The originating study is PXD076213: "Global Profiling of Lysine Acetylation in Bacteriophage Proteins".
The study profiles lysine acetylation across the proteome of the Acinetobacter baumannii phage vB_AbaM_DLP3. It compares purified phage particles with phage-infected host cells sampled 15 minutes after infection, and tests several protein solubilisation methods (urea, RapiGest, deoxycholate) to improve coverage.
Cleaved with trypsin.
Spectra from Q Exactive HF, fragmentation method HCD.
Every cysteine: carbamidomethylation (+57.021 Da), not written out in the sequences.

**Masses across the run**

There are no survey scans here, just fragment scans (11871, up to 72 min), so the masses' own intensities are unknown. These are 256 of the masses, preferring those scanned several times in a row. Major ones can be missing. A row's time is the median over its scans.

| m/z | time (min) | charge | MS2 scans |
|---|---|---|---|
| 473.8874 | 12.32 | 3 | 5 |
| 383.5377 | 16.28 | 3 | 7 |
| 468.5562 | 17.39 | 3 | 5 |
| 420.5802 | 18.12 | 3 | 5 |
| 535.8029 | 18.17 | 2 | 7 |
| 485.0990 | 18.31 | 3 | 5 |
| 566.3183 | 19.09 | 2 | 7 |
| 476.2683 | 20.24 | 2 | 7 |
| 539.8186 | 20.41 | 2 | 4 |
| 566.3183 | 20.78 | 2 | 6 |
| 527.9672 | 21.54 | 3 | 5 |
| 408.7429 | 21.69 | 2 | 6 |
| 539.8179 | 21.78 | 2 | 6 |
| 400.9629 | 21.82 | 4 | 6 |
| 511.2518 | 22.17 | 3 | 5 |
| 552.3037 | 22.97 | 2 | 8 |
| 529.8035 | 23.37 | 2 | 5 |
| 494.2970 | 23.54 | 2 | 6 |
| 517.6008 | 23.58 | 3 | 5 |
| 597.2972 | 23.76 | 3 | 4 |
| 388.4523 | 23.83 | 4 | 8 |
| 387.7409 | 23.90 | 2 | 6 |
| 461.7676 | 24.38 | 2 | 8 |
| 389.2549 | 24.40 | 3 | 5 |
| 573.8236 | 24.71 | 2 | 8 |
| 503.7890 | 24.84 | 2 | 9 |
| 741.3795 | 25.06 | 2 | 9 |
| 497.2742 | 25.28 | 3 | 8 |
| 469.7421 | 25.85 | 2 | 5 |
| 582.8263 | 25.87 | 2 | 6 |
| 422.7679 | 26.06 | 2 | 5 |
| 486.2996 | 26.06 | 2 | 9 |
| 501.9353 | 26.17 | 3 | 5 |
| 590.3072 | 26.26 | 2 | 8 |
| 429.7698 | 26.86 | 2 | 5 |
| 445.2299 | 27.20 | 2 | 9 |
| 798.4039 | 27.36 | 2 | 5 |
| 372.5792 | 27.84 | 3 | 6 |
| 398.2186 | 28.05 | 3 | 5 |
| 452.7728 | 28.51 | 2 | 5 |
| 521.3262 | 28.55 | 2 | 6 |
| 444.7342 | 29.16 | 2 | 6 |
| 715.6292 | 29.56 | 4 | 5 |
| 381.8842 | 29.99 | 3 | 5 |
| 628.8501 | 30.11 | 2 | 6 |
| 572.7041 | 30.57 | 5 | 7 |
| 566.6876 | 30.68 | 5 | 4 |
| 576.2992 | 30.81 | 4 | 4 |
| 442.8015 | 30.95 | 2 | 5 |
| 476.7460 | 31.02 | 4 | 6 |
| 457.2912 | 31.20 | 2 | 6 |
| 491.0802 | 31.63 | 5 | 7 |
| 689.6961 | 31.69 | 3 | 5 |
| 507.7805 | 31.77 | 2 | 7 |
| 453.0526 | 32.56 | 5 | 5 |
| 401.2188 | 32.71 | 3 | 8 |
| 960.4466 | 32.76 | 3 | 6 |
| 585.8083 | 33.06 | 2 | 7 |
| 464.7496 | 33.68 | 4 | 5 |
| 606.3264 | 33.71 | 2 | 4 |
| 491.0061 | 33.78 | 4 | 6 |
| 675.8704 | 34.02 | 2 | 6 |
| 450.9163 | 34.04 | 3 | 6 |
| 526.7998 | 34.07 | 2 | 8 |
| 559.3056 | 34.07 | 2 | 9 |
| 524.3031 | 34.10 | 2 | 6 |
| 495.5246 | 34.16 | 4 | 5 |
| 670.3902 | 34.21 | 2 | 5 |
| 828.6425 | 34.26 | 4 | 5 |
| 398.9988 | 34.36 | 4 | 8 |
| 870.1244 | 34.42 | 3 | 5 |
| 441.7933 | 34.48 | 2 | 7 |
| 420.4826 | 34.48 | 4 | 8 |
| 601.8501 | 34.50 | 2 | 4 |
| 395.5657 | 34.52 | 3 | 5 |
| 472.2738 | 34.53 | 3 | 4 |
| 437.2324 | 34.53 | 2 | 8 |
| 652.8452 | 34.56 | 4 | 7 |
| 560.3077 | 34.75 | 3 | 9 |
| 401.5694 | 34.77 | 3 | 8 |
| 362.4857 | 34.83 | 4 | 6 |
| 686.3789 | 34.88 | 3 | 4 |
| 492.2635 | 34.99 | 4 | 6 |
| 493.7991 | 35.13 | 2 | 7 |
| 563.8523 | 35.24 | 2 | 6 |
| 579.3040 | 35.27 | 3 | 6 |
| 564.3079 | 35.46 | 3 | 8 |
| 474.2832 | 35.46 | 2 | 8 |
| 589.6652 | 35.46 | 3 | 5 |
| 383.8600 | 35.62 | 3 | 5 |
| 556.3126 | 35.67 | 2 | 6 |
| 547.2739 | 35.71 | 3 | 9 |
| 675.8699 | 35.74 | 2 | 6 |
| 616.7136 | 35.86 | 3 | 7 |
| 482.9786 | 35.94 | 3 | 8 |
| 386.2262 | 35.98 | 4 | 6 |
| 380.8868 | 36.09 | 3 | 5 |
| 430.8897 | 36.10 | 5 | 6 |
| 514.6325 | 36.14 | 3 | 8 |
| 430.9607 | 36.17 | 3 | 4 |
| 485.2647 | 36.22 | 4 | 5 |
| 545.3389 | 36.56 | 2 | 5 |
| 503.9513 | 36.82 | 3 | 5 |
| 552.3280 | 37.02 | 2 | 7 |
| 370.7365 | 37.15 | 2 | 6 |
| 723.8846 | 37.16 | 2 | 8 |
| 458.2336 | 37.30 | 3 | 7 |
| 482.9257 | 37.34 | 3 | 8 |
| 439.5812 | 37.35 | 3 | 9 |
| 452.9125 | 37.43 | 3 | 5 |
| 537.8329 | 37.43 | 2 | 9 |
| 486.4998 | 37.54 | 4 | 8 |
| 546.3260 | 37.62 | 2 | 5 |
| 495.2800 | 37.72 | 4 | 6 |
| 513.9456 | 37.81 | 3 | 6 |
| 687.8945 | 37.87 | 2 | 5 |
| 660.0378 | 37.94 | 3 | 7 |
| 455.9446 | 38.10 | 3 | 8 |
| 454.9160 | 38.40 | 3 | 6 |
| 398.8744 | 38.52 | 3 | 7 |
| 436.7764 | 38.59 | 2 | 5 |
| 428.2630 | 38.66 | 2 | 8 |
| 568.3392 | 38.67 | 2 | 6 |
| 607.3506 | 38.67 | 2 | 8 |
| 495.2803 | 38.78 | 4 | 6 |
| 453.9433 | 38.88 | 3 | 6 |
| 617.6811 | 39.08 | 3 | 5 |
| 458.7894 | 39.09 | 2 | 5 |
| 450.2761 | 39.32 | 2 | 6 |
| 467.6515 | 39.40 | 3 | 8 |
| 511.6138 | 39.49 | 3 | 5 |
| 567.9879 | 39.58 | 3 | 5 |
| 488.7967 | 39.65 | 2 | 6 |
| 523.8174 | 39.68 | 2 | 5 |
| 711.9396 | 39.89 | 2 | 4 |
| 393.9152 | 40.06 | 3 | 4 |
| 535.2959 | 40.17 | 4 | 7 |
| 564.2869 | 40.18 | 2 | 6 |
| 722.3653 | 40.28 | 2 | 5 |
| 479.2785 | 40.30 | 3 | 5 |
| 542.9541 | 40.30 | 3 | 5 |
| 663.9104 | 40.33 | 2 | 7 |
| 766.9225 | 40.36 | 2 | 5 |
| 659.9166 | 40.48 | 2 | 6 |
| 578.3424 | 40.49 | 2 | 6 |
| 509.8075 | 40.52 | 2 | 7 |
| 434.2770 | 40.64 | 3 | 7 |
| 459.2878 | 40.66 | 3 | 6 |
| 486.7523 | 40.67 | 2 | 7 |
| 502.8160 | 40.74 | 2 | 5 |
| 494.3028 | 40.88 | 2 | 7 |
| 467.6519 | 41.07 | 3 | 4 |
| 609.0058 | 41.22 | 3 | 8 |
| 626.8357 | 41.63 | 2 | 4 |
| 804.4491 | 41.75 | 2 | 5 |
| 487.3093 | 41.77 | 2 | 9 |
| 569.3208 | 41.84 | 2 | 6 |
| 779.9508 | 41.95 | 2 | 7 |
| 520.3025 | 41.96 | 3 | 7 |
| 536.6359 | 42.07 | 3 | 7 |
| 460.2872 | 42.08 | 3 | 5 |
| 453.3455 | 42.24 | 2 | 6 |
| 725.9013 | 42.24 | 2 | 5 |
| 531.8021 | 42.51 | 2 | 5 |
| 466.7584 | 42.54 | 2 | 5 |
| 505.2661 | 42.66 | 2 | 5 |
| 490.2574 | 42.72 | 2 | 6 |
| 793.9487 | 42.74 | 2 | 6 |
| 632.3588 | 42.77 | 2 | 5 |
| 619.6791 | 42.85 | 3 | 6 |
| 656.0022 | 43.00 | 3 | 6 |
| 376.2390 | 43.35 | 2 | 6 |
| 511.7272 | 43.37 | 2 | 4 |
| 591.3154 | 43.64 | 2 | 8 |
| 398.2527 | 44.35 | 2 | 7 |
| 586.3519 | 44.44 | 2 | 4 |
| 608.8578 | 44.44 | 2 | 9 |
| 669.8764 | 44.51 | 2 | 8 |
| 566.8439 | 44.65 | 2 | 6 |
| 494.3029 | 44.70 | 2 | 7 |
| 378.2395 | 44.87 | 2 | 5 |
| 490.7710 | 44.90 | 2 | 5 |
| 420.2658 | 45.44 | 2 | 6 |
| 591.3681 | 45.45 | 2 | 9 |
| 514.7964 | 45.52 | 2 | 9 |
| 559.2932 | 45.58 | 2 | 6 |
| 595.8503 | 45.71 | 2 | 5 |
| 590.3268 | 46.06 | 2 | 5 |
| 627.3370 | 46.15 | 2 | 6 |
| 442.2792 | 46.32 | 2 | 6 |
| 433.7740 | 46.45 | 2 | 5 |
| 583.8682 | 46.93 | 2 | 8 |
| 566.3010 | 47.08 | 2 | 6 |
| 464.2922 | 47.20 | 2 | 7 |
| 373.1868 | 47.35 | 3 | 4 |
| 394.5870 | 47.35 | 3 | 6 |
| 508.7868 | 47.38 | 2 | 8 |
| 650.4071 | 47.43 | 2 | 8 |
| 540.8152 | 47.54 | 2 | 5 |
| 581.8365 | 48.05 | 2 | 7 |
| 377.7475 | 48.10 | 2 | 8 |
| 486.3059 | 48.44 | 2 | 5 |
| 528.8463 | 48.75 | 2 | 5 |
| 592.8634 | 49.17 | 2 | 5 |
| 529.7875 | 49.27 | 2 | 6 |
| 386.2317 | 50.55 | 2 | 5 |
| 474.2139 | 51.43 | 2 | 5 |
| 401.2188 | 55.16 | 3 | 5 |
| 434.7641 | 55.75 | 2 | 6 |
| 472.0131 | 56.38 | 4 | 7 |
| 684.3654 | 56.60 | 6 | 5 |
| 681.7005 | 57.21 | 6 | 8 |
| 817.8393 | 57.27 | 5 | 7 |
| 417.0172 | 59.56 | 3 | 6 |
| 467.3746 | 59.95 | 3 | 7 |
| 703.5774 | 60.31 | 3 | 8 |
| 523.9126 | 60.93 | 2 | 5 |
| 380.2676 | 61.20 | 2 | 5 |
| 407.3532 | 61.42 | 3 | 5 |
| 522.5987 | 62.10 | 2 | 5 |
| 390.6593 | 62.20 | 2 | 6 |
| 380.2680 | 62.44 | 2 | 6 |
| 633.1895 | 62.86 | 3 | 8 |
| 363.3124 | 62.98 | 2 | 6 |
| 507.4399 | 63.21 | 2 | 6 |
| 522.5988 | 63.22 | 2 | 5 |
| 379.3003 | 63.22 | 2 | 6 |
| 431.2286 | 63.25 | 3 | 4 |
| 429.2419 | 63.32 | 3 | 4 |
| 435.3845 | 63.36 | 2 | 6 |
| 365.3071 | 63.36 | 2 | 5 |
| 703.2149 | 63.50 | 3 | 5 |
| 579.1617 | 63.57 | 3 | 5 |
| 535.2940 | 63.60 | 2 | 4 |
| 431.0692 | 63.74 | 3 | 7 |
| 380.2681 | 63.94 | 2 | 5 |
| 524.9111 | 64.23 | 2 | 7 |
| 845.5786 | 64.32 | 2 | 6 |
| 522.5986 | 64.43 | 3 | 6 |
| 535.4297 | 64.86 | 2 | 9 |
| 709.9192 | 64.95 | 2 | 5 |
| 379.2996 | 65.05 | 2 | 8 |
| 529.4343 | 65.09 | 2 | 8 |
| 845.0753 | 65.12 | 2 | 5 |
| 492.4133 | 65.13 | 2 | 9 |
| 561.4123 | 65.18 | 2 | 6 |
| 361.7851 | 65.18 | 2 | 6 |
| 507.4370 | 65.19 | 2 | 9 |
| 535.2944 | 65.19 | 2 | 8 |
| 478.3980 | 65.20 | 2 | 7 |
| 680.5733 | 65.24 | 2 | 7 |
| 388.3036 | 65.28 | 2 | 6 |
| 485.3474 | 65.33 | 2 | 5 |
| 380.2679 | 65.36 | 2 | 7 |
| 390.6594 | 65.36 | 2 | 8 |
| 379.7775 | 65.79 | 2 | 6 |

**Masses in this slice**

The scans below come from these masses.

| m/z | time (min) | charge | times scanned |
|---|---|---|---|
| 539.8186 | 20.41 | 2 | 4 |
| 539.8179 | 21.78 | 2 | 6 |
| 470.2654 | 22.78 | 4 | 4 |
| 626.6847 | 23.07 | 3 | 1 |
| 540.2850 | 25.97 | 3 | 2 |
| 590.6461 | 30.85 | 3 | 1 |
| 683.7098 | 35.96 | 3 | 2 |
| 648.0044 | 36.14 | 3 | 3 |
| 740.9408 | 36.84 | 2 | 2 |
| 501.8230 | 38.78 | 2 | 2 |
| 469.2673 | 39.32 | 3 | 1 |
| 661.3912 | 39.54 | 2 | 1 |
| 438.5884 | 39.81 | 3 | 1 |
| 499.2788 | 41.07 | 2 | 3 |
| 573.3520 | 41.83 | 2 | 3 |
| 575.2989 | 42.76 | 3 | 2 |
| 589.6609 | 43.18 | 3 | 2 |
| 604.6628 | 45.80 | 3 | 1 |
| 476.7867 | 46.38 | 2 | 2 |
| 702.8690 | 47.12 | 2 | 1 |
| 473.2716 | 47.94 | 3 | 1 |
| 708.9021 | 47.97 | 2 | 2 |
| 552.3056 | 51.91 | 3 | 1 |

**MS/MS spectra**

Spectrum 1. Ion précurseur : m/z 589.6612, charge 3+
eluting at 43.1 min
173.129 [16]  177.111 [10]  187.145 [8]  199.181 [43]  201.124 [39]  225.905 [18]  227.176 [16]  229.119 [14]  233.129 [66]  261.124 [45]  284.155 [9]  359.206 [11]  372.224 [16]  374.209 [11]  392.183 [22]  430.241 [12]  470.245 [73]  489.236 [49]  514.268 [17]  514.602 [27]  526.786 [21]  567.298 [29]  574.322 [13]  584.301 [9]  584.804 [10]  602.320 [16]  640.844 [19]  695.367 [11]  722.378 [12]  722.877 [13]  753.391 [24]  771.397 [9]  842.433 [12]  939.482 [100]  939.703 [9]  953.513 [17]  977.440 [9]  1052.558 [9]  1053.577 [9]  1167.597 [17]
Assignment: ILPYLDIPFQHASPR
Est. probability: 99%
Peak labels: 939.482 = y8, 470.245 = y8++, 233.129 = internal PY-CO, 489.236 = internal PYLD, 261.124 = internal PY, 199.181 = a2, 201.124 = internal LD-CO, 567.298 = y5, 514.602 = y13+++ isotope, 392.183 = internal YLD, 526.786 = y9++, 640.844 = y11++, 1167.597 = y10, 514.268 = y13+++, 227.176 = b2, 602.320 = internal PYLDI, 229.119 = internal LD, 722.877 = y12++ isotope, 722.378 = y12++, 842.433 = y7, 430.241 = y4, 359.206 = y3, 374.209 = internal LPY, 695.367 = y6, 584.804 = y10++ isotope, 584.301 = y10++, 284.155 = y5++, 1052.558 = y9

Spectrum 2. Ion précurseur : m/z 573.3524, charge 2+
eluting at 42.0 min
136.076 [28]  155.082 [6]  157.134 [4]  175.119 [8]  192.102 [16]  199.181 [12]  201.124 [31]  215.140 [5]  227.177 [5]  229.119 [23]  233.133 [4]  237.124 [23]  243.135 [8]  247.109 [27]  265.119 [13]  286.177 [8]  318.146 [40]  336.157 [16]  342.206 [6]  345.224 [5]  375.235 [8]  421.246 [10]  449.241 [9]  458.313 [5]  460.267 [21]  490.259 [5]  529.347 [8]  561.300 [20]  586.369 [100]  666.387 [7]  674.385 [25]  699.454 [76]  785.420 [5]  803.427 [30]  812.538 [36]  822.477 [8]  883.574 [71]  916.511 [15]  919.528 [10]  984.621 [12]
Assignment: LLPGVFATLSK
Est. probability: 90%
Peak labels: 460.267 = y9++, 199.181 = a2, 919.528 = y9, 822.477 = y8, 666.387 = y6, 227.177 = b2
Apparently also in the isolation window: YTALIGALGLR/2 at m/z 574.35, with 175.119 = y1, 265.119 = b2, 336.157 = b3, 345.224 = y3, 449.241 = b4, 458.313 = y4, 529.347 = y5, 586.369 = y6, 699.454 = y7, 812.538 = y8, 883.574 = y9, 984.621 = y10

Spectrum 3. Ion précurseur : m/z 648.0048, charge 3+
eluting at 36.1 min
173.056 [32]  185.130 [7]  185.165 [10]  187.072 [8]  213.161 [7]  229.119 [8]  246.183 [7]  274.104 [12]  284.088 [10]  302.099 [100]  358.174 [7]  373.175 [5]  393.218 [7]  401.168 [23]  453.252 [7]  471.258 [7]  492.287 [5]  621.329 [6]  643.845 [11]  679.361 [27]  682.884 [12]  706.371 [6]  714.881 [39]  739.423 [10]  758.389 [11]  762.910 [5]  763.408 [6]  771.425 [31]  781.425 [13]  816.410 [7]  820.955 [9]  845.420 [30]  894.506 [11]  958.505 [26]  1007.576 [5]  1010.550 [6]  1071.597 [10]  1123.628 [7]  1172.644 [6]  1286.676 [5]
Assignment: DGEVIAANTLLSHEVM[+15.9949]VK
Est. probability: 99%
Peak labels: 302.099 = b3, 714.881 = y13++, 173.056 = b2, 771.425 = y14++, 845.420 = y7, 679.361 = y12++, 958.505 = y8, 401.168 = b4, 781.425 = y7-CH4SO, 274.104 = a3, 682.884 = y13-CH4SO++, 758.389 = y6, 643.845 = y11++, 894.506 = y8-CH4SO, 185.165 = internal VI-CO, 1071.597 = y9, 284.088 = b3-H2O, 739.423 = y14-CH4SO++, 820.955 = y15++, 187.072 = internal GE, 229.119 = internal EV, 246.183 = y2, 213.161 = internal VI, 185.130 = internal IA, 393.218 = y3, 358.174 = internal AANT, 706.371 = y13-NH3++, 1172.644 = y10, 621.329 = y5, 763.408 = y14-NH3++ isotope, 762.910 = y14-NH3++, 492.287 = y4, 373.175 = a4, 1286.676 = y11

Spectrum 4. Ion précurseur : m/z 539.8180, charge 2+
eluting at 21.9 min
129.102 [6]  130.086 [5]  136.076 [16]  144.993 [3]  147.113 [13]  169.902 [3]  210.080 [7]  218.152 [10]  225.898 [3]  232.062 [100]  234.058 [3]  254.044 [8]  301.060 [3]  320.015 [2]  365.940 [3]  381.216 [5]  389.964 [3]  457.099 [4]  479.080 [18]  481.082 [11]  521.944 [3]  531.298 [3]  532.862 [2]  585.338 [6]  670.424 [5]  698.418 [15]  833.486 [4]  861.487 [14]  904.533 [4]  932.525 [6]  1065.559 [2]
Assignment: RVEISIYAK
Est. probability: 80%
Peak labels: 136.076 = Imm-Y, 698.418 = b6, 861.487 = b7, 147.113 = y1, 218.152 = y2, 932.525 = b8, 129.102 = y1-H2O, 585.338 = b5, 670.424 = a6, 130.086 = y1-NH3, 381.216 = y3, 904.533 = a8, 531.298 = parent-NH3++

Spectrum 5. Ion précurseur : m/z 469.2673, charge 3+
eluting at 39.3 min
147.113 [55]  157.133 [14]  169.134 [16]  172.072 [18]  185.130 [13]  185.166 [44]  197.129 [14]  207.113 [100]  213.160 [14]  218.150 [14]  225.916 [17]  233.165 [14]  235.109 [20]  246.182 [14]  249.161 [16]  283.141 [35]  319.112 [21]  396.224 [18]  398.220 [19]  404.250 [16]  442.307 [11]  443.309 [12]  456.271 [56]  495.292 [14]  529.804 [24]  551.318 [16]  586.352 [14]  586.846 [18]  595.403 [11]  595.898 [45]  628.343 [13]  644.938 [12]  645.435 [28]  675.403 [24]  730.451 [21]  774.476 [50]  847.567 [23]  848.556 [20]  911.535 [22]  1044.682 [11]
Assignment: AYLFHVNLSTLK
Est. probability: 95%
Peak labels: 207.113 = a2, 456.271 = y8++, 147.113 = y1, 774.476 = y7, 675.403 = y6, 529.804 = y9++, 911.535 = y8, 235.109 = b2, 398.220 = internal LFH, 586.352 = y10++

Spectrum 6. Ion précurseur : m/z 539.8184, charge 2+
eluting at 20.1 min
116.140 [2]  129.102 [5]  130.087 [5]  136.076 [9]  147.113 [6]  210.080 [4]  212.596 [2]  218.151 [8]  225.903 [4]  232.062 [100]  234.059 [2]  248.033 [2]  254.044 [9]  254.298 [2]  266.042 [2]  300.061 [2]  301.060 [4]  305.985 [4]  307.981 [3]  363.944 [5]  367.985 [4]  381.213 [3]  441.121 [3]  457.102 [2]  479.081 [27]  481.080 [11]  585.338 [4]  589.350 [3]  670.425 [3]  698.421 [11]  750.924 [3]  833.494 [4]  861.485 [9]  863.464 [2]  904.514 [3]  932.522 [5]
Assignment: RVEISIYAK
Est. probability: 75%
Peak labels: 698.421 = b6, 136.076 = Imm-Y, 861.485 = b7, 218.151 = y2, 147.113 = y1, 130.087 = y1-NH3, 129.102 = y1-H2O, 932.522 = b8, 833.494 = a7, 585.338 = b5, 904.514 = y8-H2O, 670.425 = a6, 381.213 = y3

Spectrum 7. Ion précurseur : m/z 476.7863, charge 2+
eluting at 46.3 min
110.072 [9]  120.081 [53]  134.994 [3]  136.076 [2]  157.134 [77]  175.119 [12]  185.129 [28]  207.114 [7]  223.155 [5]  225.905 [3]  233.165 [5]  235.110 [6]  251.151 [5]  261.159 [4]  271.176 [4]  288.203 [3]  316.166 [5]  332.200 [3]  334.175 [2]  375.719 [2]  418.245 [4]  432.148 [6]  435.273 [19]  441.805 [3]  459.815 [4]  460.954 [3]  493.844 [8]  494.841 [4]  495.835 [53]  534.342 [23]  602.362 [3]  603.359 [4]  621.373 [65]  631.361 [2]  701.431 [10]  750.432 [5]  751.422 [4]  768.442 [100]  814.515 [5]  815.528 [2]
Assignment: ALFSVFLR
Est. probability: 99%
Peak labels: 768.442 = y6, 157.134 = a2, 621.373 = y5, 120.081 = Imm-F, 185.129 = b2, 534.342 = y4, 435.273 = y3, 175.119 = y1, 207.114 = internal FS-CO, 235.110 = internal FS, 233.165 = internal LF-CO, 316.166 = internal FSV-H2O, 750.432 = y6-H2O, 751.422 = y6-NH3, 418.245 = y3-NH3, 261.159 = internal LF, 271.176 = y2-NH3, 603.359 = y5-H2O, 288.203 = y2, 332.200 = b3, 334.175 = internal FSV, 375.719 = y6-H2O++

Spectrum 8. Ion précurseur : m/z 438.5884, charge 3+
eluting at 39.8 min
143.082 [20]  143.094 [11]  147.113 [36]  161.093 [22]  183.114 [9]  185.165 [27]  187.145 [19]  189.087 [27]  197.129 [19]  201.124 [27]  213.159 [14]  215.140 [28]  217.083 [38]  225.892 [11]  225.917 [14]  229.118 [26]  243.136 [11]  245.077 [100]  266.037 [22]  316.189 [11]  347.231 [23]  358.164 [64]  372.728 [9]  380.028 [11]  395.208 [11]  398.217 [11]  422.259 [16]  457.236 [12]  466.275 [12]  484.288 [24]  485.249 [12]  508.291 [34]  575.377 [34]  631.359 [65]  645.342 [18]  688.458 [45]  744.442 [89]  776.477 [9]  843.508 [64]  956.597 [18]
Assignment: IDELVIFHSLK
Est. probability: 99%
Peak labels: 245.077 = internal DE, 744.442 = y6, 631.359 = y5, 358.164 = b3, 843.508 = y7, 217.083 = internal DE-CO, 147.113 = y1, 215.140 = internal EL-CO, 185.165 = internal LV-CO, 201.124 = a2, 229.118 = b2, 484.288 = y4, 347.231 = y3, 956.597 = y8, 422.259 = y7++, 213.159 = internal LV, 485.249 = internal IFHS, 466.275 = y4-H2O, 398.217 = internal IFH, 243.136 = internal EL, 372.728 = y6++

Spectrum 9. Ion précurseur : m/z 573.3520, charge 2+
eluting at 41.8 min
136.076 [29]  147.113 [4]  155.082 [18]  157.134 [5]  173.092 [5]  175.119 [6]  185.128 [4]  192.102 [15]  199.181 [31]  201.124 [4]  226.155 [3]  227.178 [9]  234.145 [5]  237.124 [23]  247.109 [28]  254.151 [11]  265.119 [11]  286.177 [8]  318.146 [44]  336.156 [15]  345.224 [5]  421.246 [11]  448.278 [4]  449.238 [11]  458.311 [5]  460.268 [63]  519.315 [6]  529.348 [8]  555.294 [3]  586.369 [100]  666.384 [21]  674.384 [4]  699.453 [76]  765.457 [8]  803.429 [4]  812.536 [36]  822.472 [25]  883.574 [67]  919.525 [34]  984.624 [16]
Same precursor as scan 2 and at about the same time. Recurring here: scan 2's b2, y6, y8, y9 and y9++.
Assignment: LLPGVFATLSK
Est. probability: 99%
Peak labels: 460.268 = y9++, 919.525 = y9, 199.181 = a2, 822.472 = y8, 666.384 = y6, 254.151 = internal PGV, 227.178 = b2, 765.457 = y7, 286.177 = internal ATL, 519.315 = y5, 234.145 = y2, 448.278 = y4, 147.113 = y1
Apparently also in the isolation window: YTALIGALGLR/2 at m/z 574.35, with 175.119 = y1, 265.119 = b2, 336.156 = b3, 345.224 = y3, 449.238 = b4, 458.311 = y4, 529.348 = y5, 586.369 = y6, 699.453 = y7, 812.536 = y8, 883.574 = y9, 984.624 = y10

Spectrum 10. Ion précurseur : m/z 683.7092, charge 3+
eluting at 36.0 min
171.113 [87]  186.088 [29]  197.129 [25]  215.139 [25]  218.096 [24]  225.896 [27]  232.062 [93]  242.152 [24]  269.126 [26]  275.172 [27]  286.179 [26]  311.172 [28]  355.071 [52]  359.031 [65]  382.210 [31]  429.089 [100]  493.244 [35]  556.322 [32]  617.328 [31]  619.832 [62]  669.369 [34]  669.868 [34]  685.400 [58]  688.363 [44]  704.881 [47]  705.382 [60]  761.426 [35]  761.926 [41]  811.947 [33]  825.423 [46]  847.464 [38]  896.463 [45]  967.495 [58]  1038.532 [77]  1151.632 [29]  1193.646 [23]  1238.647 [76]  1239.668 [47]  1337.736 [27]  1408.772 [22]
Assignment: LGANATLAVSLAAAHAAAAEQK
Est. probability: 99%
Peak labels: 171.113 = b2, 1038.532 = y11, 1238.647 = y13, 619.832 = y13++, 705.382 = y15++ isotope, 967.495 = y10, 704.881 = y15++, 825.423 = y8, 896.463 = y9, 688.363 = y7, 761.926 = y16++ isotope, 847.464 = y18++, 761.426 = y16++, 669.868 = y14++ isotope, 669.369 = y14++, 811.947 = y17++, 617.328 = y6, 1151.632 = y12, 186.088 = internal AN, 1337.736 = y14, 275.172 = y2, 286.179 = internal ATL, 215.139 = internal TL, 197.129 = internal TL-H2O, 242.152 = b3, 1408.772 = y15

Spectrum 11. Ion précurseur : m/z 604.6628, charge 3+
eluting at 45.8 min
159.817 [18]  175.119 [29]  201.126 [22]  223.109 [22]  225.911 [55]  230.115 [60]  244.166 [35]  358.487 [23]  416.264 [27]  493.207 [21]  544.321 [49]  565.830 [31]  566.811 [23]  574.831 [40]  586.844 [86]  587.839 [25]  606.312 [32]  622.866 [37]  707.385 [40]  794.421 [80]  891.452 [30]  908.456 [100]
Assignment: TQLYTALLNSYQQLR
Est. probability: 99%
Peak labels: 908.456 = y7, 794.421 = y6, 230.115 = b2, 544.321 = y4, 707.385 = y5, 175.119 = y1, 416.264 = y3, 493.207 = internal NSYQ

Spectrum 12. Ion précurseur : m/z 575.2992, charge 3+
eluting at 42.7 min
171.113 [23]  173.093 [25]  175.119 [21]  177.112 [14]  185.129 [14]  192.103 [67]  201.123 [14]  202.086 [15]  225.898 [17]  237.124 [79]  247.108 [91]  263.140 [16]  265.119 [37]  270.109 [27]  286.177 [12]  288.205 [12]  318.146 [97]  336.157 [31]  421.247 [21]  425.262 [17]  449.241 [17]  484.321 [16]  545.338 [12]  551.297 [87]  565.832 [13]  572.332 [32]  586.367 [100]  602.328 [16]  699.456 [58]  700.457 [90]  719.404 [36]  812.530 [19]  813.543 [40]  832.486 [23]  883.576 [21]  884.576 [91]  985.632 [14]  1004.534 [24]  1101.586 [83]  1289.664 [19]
Assignment: YTAVSTPGDLFFHIR
Est. probability: 99%
Peak labels: 318.146 = b3-H2O, 247.108 = b2-H2O, 551.297 = y9++, 1101.586 = y9, 237.124 = a2, 265.119 = b2, 719.404 = y5, 572.332 = y4, 336.157 = b3, 270.109 = internal PGD, 173.093 = internal TA, 1004.534 = y8, 832.486 = y6, 171.113 = internal AV, 175.119 = y1, 1289.664 = y11, 425.262 = y3, 288.205 = y2
Apparently also in the isolation window: YTALIGALGLR/2 at m/z 574.35, with 449.241 = b4, 586.367 = y6, 699.456 = y7, 883.576 = y9

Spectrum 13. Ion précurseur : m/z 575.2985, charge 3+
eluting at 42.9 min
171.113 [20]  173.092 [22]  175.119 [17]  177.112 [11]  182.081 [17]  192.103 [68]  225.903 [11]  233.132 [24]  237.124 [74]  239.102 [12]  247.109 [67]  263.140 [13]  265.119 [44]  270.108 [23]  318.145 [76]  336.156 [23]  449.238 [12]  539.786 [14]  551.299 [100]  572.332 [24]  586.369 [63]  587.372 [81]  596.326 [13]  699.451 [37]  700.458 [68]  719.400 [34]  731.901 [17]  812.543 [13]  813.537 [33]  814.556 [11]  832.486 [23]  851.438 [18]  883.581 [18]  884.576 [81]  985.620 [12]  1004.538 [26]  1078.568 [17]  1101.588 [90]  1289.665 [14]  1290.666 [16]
Same precursor as scan 12 and at about the same time. The peaks in common include scan 12's y1, y4, y5, y6, y8, y9, y9++ and y11.
Assignment: YTAVSTPGDLFFHIR
Est. probability: 99%
Peak labels: 551.299 = y9++, 1101.588 = y9, 318.145 = b3-H2O, 237.124 = a2, 247.109 = b2-H2O, 265.119 = b2, 719.400 = y5, 1004.538 = y8, 572.332 = y4, 270.108 = internal PGD, 832.486 = y6, 336.156 = b3, 173.092 = internal TA, 171.113 = internal AV, 175.119 = y1, 1290.666 = y11 isotope, 1289.665 = y11
Apparently also in the isolation window: YTALIGALGLR/2 at m/z 574.35, with 449.238 = b4, 586.369 = y6, 699.451 = y7, 812.543 = y8

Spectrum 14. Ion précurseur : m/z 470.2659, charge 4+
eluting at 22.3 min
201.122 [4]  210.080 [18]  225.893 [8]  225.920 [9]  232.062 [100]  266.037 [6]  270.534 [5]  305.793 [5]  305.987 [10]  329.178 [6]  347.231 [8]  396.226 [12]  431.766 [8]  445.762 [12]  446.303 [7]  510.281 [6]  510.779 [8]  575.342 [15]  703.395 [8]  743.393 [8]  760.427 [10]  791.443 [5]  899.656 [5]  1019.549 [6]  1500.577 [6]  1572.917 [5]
Assignment: IKHPSEVVEVGQEVTVK
Est. probability: 99%
Peak labels: 575.342 = y5, 445.762 = b8++, 396.226 = b7++, 760.427 = y7, 703.395 = y6, 743.393 = y7-NH3, 347.231 = y3, 446.303 = y4, 510.281 = b9++, 1019.549 = b9, 791.443 = b7

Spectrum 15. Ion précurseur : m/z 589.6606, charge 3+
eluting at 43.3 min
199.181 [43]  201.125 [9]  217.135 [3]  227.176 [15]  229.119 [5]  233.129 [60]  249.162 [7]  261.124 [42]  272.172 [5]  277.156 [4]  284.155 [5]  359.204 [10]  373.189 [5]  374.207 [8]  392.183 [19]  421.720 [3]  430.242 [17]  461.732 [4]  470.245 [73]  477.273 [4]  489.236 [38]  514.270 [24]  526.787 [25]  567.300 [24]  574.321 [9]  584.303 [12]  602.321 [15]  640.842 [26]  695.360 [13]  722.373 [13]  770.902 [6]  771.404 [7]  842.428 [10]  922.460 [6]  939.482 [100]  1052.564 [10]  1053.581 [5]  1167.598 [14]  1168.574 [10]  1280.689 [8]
The same precursor as scan 1 and at about the same time. Shared peaks include scan 1's y8++, y9, y9++, y10, y10++, y11++, y12++ and y13+++.
Assignment: ILPYLDIPFQHASPR
Est. probability: 99%
Peak labels: 939.482 = y8, 470.245 = y8++, 233.129 = internal PY-CO, 199.181 = a2, 261.124 = internal PY, 489.236 = internal PYLD, 640.842 = y11++, 526.787 = y9++, 514.270 = y13+++, 567.300 = y5, 392.183 = internal YLD, 430.242 = y4, 602.321 = internal PYLDI, 227.176 = b2, 1167.598 = y10, 695.360 = y6, 722.373 = y12++, 584.303 = y10++, 1052.564 = y9, 359.204 = y3, 842.428 = y7, 201.125 = internal LD-CO, 374.207 = internal LPY, 1280.689 = y11, 771.404 = y13++ isotope, 249.162 = internal YL-CO, 770.902 = y13++, 922.460 = y8-NH3, 373.189 = internal PFQ, 284.155 = y5++, 272.172 = y2, 229.119 = internal LD, 461.732 = y8-NH3++, 277.156 = internal YL, 421.720 = y7++

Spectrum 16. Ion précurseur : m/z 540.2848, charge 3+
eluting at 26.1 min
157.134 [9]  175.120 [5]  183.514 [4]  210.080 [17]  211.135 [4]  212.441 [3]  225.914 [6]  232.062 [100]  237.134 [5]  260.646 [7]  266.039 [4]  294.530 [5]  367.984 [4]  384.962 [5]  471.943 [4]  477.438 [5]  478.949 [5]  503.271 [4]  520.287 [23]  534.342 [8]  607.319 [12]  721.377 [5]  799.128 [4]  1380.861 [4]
Assignment: AIVHIYNSNSPTFR
Est. probability: 90%
Peak labels: 520.287 = y4, 607.319 = y5, 157.134 = a2, 534.342 = b5, 260.646 = y4++, 175.120 = y1, 721.377 = y6, 211.135 = b4++

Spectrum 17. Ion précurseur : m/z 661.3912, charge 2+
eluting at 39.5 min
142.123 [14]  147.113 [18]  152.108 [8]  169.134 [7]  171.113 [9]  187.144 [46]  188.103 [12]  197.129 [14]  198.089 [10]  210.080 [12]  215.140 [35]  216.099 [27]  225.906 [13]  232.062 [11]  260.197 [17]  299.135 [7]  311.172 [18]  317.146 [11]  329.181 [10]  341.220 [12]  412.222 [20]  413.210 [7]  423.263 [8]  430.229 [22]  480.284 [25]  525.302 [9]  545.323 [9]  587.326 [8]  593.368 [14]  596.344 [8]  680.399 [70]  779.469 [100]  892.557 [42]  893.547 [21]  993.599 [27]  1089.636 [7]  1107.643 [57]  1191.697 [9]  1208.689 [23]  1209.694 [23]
Assignment: ITNTLVSLGYLK
Est. probability: 99%
Peak labels: 779.469 = y7, 680.399 = y6, 1107.643 = y10, 187.144 = a2, 892.557 = y8, 215.140 = b2, 216.099 = internal TN, 993.599 = y9, 480.284 = y4, 1209.694 = y11 isotope, 1208.689 = y11, 430.229 = b4, 412.222 = b4-H2O, 311.172 = b3-H2O, 147.113 = y1, 260.197 = y2, 593.368 = y5, 197.129 = b2-H2O, 188.103 = internal TN-CO, 317.146 = internal TNT, 198.089 = internal TN-H2O, 329.181 = b3, 545.323 = y10-H2O++, 525.302 = b5-H2O, 171.113 = internal LG, 423.263 = y3, 299.135 = internal TNT-H2O, 1089.636 = y10-H2O

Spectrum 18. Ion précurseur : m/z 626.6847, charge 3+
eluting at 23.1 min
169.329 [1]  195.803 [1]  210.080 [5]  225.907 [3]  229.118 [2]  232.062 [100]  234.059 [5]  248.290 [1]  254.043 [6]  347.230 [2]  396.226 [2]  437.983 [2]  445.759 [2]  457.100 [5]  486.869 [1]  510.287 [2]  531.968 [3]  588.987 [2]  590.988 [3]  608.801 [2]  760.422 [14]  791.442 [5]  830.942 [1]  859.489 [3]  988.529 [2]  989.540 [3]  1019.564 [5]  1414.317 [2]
The same neutral mass as scan 14, at another charge. Shared peaks include that scan's b7, b7++, b8++, b9, y3 and y7.
Assignment: IKHPSEVVEVGQEVTVK
Est. probability: 90%
Peak labels: 760.422 = y7, 1019.564 = b9, 791.442 = b7, 859.489 = y8, 989.540 = y9 isotope, 988.529 = y9, 396.226 = b7++, 445.759 = b8++, 347.230 = y3, 588.987 = y16+++

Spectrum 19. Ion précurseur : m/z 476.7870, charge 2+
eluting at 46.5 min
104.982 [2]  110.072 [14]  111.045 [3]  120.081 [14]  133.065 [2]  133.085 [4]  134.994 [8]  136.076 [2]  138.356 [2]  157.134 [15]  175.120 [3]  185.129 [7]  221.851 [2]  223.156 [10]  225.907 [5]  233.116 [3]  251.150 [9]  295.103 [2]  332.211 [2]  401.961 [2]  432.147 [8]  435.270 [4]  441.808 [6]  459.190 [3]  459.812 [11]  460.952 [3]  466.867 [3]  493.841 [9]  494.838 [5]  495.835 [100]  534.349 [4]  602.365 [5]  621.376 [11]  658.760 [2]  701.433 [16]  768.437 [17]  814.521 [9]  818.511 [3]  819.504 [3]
Same precursor as scan 7 and at about the same time. The peaks in common include scan 7's b2, y1, y3, y4, y5 and y6.
Assignment: ALFSVFLR
Est. probability: 99%
Peak labels: 768.437 = y6, 157.134 = a2, 120.081 = Imm-F, 621.376 = y5, 185.129 = b2, 534.349 = y4, 435.270 = y3, 175.120 = y1

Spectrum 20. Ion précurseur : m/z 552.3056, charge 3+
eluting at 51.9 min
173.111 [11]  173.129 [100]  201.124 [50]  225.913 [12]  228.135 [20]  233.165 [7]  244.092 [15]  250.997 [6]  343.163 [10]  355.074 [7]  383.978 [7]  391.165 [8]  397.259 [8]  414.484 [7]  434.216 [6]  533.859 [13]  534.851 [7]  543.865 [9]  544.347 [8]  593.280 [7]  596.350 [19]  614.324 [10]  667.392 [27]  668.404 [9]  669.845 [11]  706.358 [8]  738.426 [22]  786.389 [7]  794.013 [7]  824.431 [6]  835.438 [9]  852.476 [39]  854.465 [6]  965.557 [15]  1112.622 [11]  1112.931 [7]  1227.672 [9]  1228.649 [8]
Assignment: SLVQDFINAAAQHIK
Est. probability: 99%
Peak labels: 173.129 = a2, 201.124 = b2, 852.476 = y8, 667.392 = y6, 738.426 = y7, 228.135 = internal VQ, 596.350 = y5, 244.092 = internal QD, 965.557 = y9, 669.845 = y12-NH3++, 1112.622 = y10, 614.324 = y11++, 343.163 = internal VQD, 1227.672 = y11, 835.438 = y8-NH3, 397.259 = y3, 391.165 = internal QDF, 786.389 = b7-NH3

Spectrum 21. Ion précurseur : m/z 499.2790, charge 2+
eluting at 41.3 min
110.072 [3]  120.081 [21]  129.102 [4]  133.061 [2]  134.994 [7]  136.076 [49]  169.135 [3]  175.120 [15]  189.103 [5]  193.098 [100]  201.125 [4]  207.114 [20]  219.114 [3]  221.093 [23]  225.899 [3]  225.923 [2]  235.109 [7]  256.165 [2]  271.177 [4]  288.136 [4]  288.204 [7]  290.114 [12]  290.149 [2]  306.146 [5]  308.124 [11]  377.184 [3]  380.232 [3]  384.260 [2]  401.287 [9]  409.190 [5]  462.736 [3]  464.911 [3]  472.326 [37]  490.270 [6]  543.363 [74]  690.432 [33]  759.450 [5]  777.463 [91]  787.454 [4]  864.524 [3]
Assignment: GYSFAALLR
Est. probability: 99%
Peak labels: 193.098 = a2, 777.463 = y7, 543.363 = y5, 136.076 = Imm-Y, 472.326 = y4, 690.432 = y6, 221.093 = b2, 120.081 = Imm-F, 207.114 = internal SF-CO, 175.120 = y1, 290.114 = b3-H2O, 308.124 = b3, 401.287 = y3, 288.204 = y2, 235.109 = internal SF, 490.270 = parent-H2O++, 306.146 = internal SFA, 759.450 = y7-H2O, 288.136 = internal SFA-H2O, 271.177 = y2-NH3, 219.114 = internal FA, 377.184 = internal SFAA, 380.232 = y7-H2O++, 384.260 = y3-NH3, 290.149 = internal FAA, 256.165 = internal AAL

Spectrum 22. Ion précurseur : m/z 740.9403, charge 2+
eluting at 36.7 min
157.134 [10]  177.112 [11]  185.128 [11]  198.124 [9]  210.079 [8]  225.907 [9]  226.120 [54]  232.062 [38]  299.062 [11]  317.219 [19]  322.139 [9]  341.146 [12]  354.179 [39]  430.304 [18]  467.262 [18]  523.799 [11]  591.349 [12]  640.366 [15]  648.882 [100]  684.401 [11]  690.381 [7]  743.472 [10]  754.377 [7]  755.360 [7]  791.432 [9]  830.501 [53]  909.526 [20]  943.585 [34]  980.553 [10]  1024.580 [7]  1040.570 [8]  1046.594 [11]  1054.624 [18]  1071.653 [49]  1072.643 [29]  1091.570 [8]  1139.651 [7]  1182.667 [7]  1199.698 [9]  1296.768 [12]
Assignment: ALPQGMVAKKPNVK
Est. probability: 60%
Peak labels: 648.882 = y12++, 1071.653 = y10, 1054.624 = y10-NH3, 467.262 = b5, 640.366 = y12-NH3++, 1296.768 = y12, 185.128 = b2, 157.134 = a2, 1199.698 = y11, 1024.580 = b10, 1182.667 = y11-NH3

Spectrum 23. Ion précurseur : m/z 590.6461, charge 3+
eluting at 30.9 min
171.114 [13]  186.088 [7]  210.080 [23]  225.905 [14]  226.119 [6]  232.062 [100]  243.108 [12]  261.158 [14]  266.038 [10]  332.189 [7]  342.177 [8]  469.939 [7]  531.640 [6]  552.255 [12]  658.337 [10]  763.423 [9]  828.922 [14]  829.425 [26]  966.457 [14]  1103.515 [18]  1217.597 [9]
Assignment: LGGQVVLHGDSFDIANK
Est. probability: 90%
Peak labels: 829.425 = y16++ isotope, 1103.515 = y10, 828.922 = y16++, 966.457 = y9, 261.158 = y2, 171.114 = b2, 552.255 = y10++, 243.108 = internal GGQ, 658.337 = y12++, 342.177 = internal GGQV, 332.189 = y3

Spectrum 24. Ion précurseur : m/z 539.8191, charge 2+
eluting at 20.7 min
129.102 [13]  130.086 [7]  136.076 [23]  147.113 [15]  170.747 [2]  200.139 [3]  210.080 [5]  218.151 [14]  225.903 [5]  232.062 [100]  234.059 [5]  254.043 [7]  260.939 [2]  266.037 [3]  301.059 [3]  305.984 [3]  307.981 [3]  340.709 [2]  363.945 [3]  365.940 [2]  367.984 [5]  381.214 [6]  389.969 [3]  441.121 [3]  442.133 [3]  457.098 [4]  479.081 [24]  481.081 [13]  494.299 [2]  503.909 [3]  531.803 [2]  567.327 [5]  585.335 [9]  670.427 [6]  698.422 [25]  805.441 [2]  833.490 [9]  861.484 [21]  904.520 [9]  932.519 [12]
Assignment: RVEISIYAK
Est. probability: 85%
Peak labels: 698.422 = b6, 136.076 = Imm-Y, 861.484 = b7, 147.113 = y1, 218.151 = y2, 129.102 = y1-H2O, 932.519 = b8, 833.490 = a7, 904.520 = y8-H2O, 585.335 = b5, 130.086 = y1-NH3, 670.427 = a6, 381.214 = y3, 567.327 = b5-H2O, 200.139 = y2-H2O, 340.709 = b6-H2O++, 805.441 = y7-H2O, 494.299 = y4

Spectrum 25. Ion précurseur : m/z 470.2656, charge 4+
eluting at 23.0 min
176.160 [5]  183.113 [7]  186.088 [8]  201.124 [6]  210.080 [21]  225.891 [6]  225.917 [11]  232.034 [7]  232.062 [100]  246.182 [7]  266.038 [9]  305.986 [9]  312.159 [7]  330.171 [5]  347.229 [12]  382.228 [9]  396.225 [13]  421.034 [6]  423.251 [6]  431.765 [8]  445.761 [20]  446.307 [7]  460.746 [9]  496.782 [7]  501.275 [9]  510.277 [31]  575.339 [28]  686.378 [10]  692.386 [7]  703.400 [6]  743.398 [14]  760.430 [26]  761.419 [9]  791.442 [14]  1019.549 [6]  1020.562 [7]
The same neutral mass as scan 18, at another charge and at about the same time. The peaks in common include scan 18's b7, b7++, b8++, b9, y3 and y7.
Assignment: IKHPSEVVEVGQEVTVK
Est. probability: 99%
Peak labels: 510.277 = b9++, 575.339 = y5, 760.430 = y7, 445.761 = b8++, 791.442 = b7, 743.398 = y7-NH3, 396.225 = b7++, 347.229 = y3, 686.378 = y6-NH3, 501.275 = b9-H2O++, 186.088 = internal GQ, 183.113 = internal VT-H2O, 246.182 = y2, 703.400 = y6, 1019.549 = b9, 201.124 = internal VT

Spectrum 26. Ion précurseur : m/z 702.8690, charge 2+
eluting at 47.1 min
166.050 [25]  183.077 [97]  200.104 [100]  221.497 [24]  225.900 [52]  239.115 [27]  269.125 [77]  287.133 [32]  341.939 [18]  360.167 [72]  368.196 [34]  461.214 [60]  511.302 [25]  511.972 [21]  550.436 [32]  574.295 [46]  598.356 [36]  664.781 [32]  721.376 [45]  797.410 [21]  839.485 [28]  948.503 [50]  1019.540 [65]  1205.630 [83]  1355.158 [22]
Assignment: AQSVANLFLTHGF
Est. probability: 99%
Peak labels: 200.104 = b2, 183.077 = b2-NH3, 1205.630 = y11, 269.125 = b3-H2O, 360.167 = y3, 1019.540 = y9, 461.214 = y4, 948.503 = y8, 574.295 = y5, 721.376 = y6, 368.196 = b4-H2O, 287.133 = b3, 239.115 = internal TH

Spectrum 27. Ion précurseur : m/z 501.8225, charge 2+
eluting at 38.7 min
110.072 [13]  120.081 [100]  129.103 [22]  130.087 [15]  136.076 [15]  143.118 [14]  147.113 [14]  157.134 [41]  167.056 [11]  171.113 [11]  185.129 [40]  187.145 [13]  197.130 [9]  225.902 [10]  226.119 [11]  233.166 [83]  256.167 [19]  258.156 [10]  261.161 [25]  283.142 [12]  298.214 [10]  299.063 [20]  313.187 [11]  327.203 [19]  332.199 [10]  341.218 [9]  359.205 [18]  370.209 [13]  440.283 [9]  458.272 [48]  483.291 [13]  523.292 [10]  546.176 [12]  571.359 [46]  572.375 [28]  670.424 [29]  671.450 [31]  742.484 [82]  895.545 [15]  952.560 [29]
Assignment: FLAVAQIIK
Est. probability: 98%
Peak labels: 120.081 = Imm-F, 233.166 = a2, 742.484 = y7, 157.134 = internal LA-CO, 185.129 = internal LA, 671.450 = y6, 572.375 = y5, 261.161 = b2, 129.103 = y1-H2O, 130.087 = y1-NH3, 143.118 = internal AV-CO, 147.113 = y1, 370.209 = internal AVAQ, 171.113 = internal AV, 313.187 = internal AQI, 332.199 = b3

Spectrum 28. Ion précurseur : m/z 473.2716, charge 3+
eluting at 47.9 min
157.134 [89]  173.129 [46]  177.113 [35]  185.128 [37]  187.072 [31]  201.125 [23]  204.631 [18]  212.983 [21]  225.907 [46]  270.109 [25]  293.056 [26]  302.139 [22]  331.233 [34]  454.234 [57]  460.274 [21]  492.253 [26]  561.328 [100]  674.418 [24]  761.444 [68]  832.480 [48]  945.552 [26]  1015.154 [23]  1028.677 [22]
Assignment: ALDATIASITEALK with an M+1 precursor
Est. probability: 99%
Peak labels: 561.328 = y5, 157.134 = a2, 761.444 = y7, 454.234 = b5-H2O, 832.480 = y8, 173.129 = internal SI-CO, 185.128 = b2, 331.233 = y3, 187.072 = internal DA, 945.552 = y9, 674.418 = y6, 201.125 = internal SI, 460.274 = y4

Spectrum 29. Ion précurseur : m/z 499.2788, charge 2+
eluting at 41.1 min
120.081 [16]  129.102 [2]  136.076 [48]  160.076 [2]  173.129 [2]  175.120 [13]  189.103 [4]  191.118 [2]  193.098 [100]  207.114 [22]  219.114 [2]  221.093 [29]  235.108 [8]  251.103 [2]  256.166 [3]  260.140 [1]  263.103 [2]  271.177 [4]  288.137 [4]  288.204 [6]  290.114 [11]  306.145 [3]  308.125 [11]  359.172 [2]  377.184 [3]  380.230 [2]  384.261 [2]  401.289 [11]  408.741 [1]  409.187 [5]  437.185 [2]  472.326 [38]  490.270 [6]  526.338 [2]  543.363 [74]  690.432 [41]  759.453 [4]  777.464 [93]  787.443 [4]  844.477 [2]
Same precursor as scan 21 and at about the same time. The peaks in common include that scan's b3, y1, y2, y3, y4, y5, y6 and y7.
Assignment: GYSFAALLR
Est. probability: 99%
Peak labels: 193.098 = a2, 777.464 = y7, 543.363 = y5, 136.076 = Imm-Y, 690.432 = y6, 472.326 = y4, 221.093 = b2, 207.114 = internal SF-CO, 120.081 = Imm-F, 175.120 = y1, 290.114 = b3-H2O, 401.289 = y3, 308.125 = b3, 235.108 = internal SF, 288.204 = y2, 490.270 = parent-H2O++, 271.177 = y2-NH3, 759.453 = y7-H2O, 288.137 = internal SFA-H2O, 377.184 = internal SFAA, 306.145 = internal SFA, 256.166 = internal AAL, 380.230 = y7-H2O++, 219.114 = internal FA, 384.261 = y3-NH3, 251.103 = internal YS, 526.338 = y5-NH3, 191.118 = internal FA-CO, 437.185 = b4-H2O

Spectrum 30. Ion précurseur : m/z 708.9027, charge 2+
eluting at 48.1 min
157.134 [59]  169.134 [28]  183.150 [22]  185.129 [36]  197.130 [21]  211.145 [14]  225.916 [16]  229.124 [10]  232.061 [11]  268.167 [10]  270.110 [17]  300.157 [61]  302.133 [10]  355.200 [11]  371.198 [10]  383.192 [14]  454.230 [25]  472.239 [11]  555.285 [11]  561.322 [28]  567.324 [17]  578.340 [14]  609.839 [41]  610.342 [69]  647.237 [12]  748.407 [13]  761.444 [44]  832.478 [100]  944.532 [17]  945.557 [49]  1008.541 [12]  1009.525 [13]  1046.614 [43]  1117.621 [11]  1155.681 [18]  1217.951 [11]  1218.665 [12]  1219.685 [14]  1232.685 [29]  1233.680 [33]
Assignment: ALDATIASITEALK
Est. probability: 99%
Peak labels: 832.478 = y8, 300.157 = b3, 157.134 = a2, 945.557 = y9, 761.444 = y7, 1046.614 = y10, 185.129 = b2, 1233.680 = y12 isotope, 1232.685 = y12, 561.322 = y5, 454.230 = b5-H2O, 567.324 = b6-H2O, 472.239 = b5, 371.198 = b4, 302.133 = internal TEA

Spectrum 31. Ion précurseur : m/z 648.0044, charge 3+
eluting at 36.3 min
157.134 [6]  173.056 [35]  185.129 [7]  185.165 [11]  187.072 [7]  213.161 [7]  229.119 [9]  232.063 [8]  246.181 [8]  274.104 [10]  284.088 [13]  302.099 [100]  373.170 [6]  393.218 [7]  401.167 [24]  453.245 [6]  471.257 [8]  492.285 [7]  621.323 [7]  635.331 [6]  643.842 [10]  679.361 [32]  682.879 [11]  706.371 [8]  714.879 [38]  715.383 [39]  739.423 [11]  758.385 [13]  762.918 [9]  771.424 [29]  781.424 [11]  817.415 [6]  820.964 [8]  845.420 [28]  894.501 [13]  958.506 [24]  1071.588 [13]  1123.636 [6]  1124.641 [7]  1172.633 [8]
Same precursor as scan 3 and at about the same time. Shared peaks include scan 3's y8, y9, y10, y11++, y12++, y13++, y14++ and y15++.
Assignment: DGEVIAANTLLSHEVM[+15.9949]VK
Est. probability: 99%
Peak labels: 302.099 = b3, 715.383 = y13++ isotope, 714.879 = y13++, 173.056 = b2, 679.361 = y12++, 771.424 = y14++, 845.420 = y7, 401.167 = b4, 958.506 = y8, 894.501 = y8-CH4SO, 284.088 = b3-H2O, 758.385 = y6, 1071.588 = y9, 781.424 = y7-CH4SO, 682.879 = y13-CH4SO++, 739.423 = y14-CH4SO++, 185.165 = internal VI-CO, 643.842 = y11++, 274.104 = a3, 229.119 = internal EV, 1172.633 = y10, 820.964 = y15++, 246.181 = y2, 706.371 = y13-NH3++, 393.218 = y3, 621.323 = y5, 185.129 = internal IA, 213.161 = internal VI, 187.072 = internal GE, 492.285 = y4, 635.331 = y11-NH3++, 157.134 = internal IA-CO, 373.170 = a4

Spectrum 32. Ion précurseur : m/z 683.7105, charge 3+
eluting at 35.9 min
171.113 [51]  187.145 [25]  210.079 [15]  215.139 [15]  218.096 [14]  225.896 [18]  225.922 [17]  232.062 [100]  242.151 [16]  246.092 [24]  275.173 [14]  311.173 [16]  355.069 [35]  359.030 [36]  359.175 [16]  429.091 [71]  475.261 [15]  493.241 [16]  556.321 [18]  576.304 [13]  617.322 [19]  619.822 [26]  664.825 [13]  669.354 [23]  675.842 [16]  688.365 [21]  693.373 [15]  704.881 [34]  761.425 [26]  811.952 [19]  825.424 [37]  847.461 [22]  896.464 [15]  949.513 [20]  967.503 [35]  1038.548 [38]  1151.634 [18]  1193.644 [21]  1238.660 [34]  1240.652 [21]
Same precursor as scan 10 and at about the same time. Recurring here: that scan's y12, y13, y13++, y14++, y15++, y16++, y17++ and y18++.
Assignment: LGANATLAVSLAAAHAAAAEQK
Est. probability: 99%
Peak labels: 171.113 = b2, 1038.548 = y11, 825.424 = y8, 967.503 = y10, 704.881 = y15++, 1238.660 = y13, 761.425 = y16++, 619.822 = y13++, 187.145 = internal TL-CO, 669.354 = y14++, 847.461 = y18++, 688.365 = y7, 811.952 = y17++, 617.322 = y6, 1151.634 = y12, 242.151 = b3, 896.464 = y9, 215.139 = internal TL, 275.173 = y2, 576.304 = y12++

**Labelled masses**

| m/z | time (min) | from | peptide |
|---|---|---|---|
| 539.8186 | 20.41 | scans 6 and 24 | RVEISIYAK |
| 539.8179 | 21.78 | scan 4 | RVEISIYAK (uncertain) |
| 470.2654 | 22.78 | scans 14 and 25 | IKHPSEVVEVGQEVTVK |
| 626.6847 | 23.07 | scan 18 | IKHPSEVVEVGQEVTVK |
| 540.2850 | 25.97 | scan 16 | AIVHIYNSNSPTFR |
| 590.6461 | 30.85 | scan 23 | LGGQVVLHGDSFDIANK |
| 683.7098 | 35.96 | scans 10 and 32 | LGANATLAVSLAAAHAAAAEQK |
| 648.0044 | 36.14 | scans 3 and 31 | DGEVIAANTLLSHEVM[+15.9949]VK |
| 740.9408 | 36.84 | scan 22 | ALPQGMVAKKPNVK (uncertain) |
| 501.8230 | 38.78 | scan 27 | FLAVAQIIK |
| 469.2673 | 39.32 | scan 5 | AYLFHVNLSTLK |
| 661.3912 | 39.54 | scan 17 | ITNTLVSLGYLK |
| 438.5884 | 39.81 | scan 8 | IDELVIFHSLK |
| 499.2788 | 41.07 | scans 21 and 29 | GYSFAALLR |
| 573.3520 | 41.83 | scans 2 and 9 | LLPGVFATLSK |
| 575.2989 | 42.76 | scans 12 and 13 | YTAVSTPGDLFFHIR |
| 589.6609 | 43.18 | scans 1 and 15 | ILPYLDIPFQHASPR |
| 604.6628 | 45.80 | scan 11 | TQLYTALLNSYQQLR |
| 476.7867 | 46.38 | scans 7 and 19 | ALFSVFLR |
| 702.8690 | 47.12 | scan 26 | AQSVANLFLTHGF |
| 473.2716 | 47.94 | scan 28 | ALDATIASITEALK with an M+1 precursor |
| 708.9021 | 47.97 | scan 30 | ALDATIASITEALK |
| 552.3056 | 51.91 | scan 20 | SLVQDFINAAAQHIK |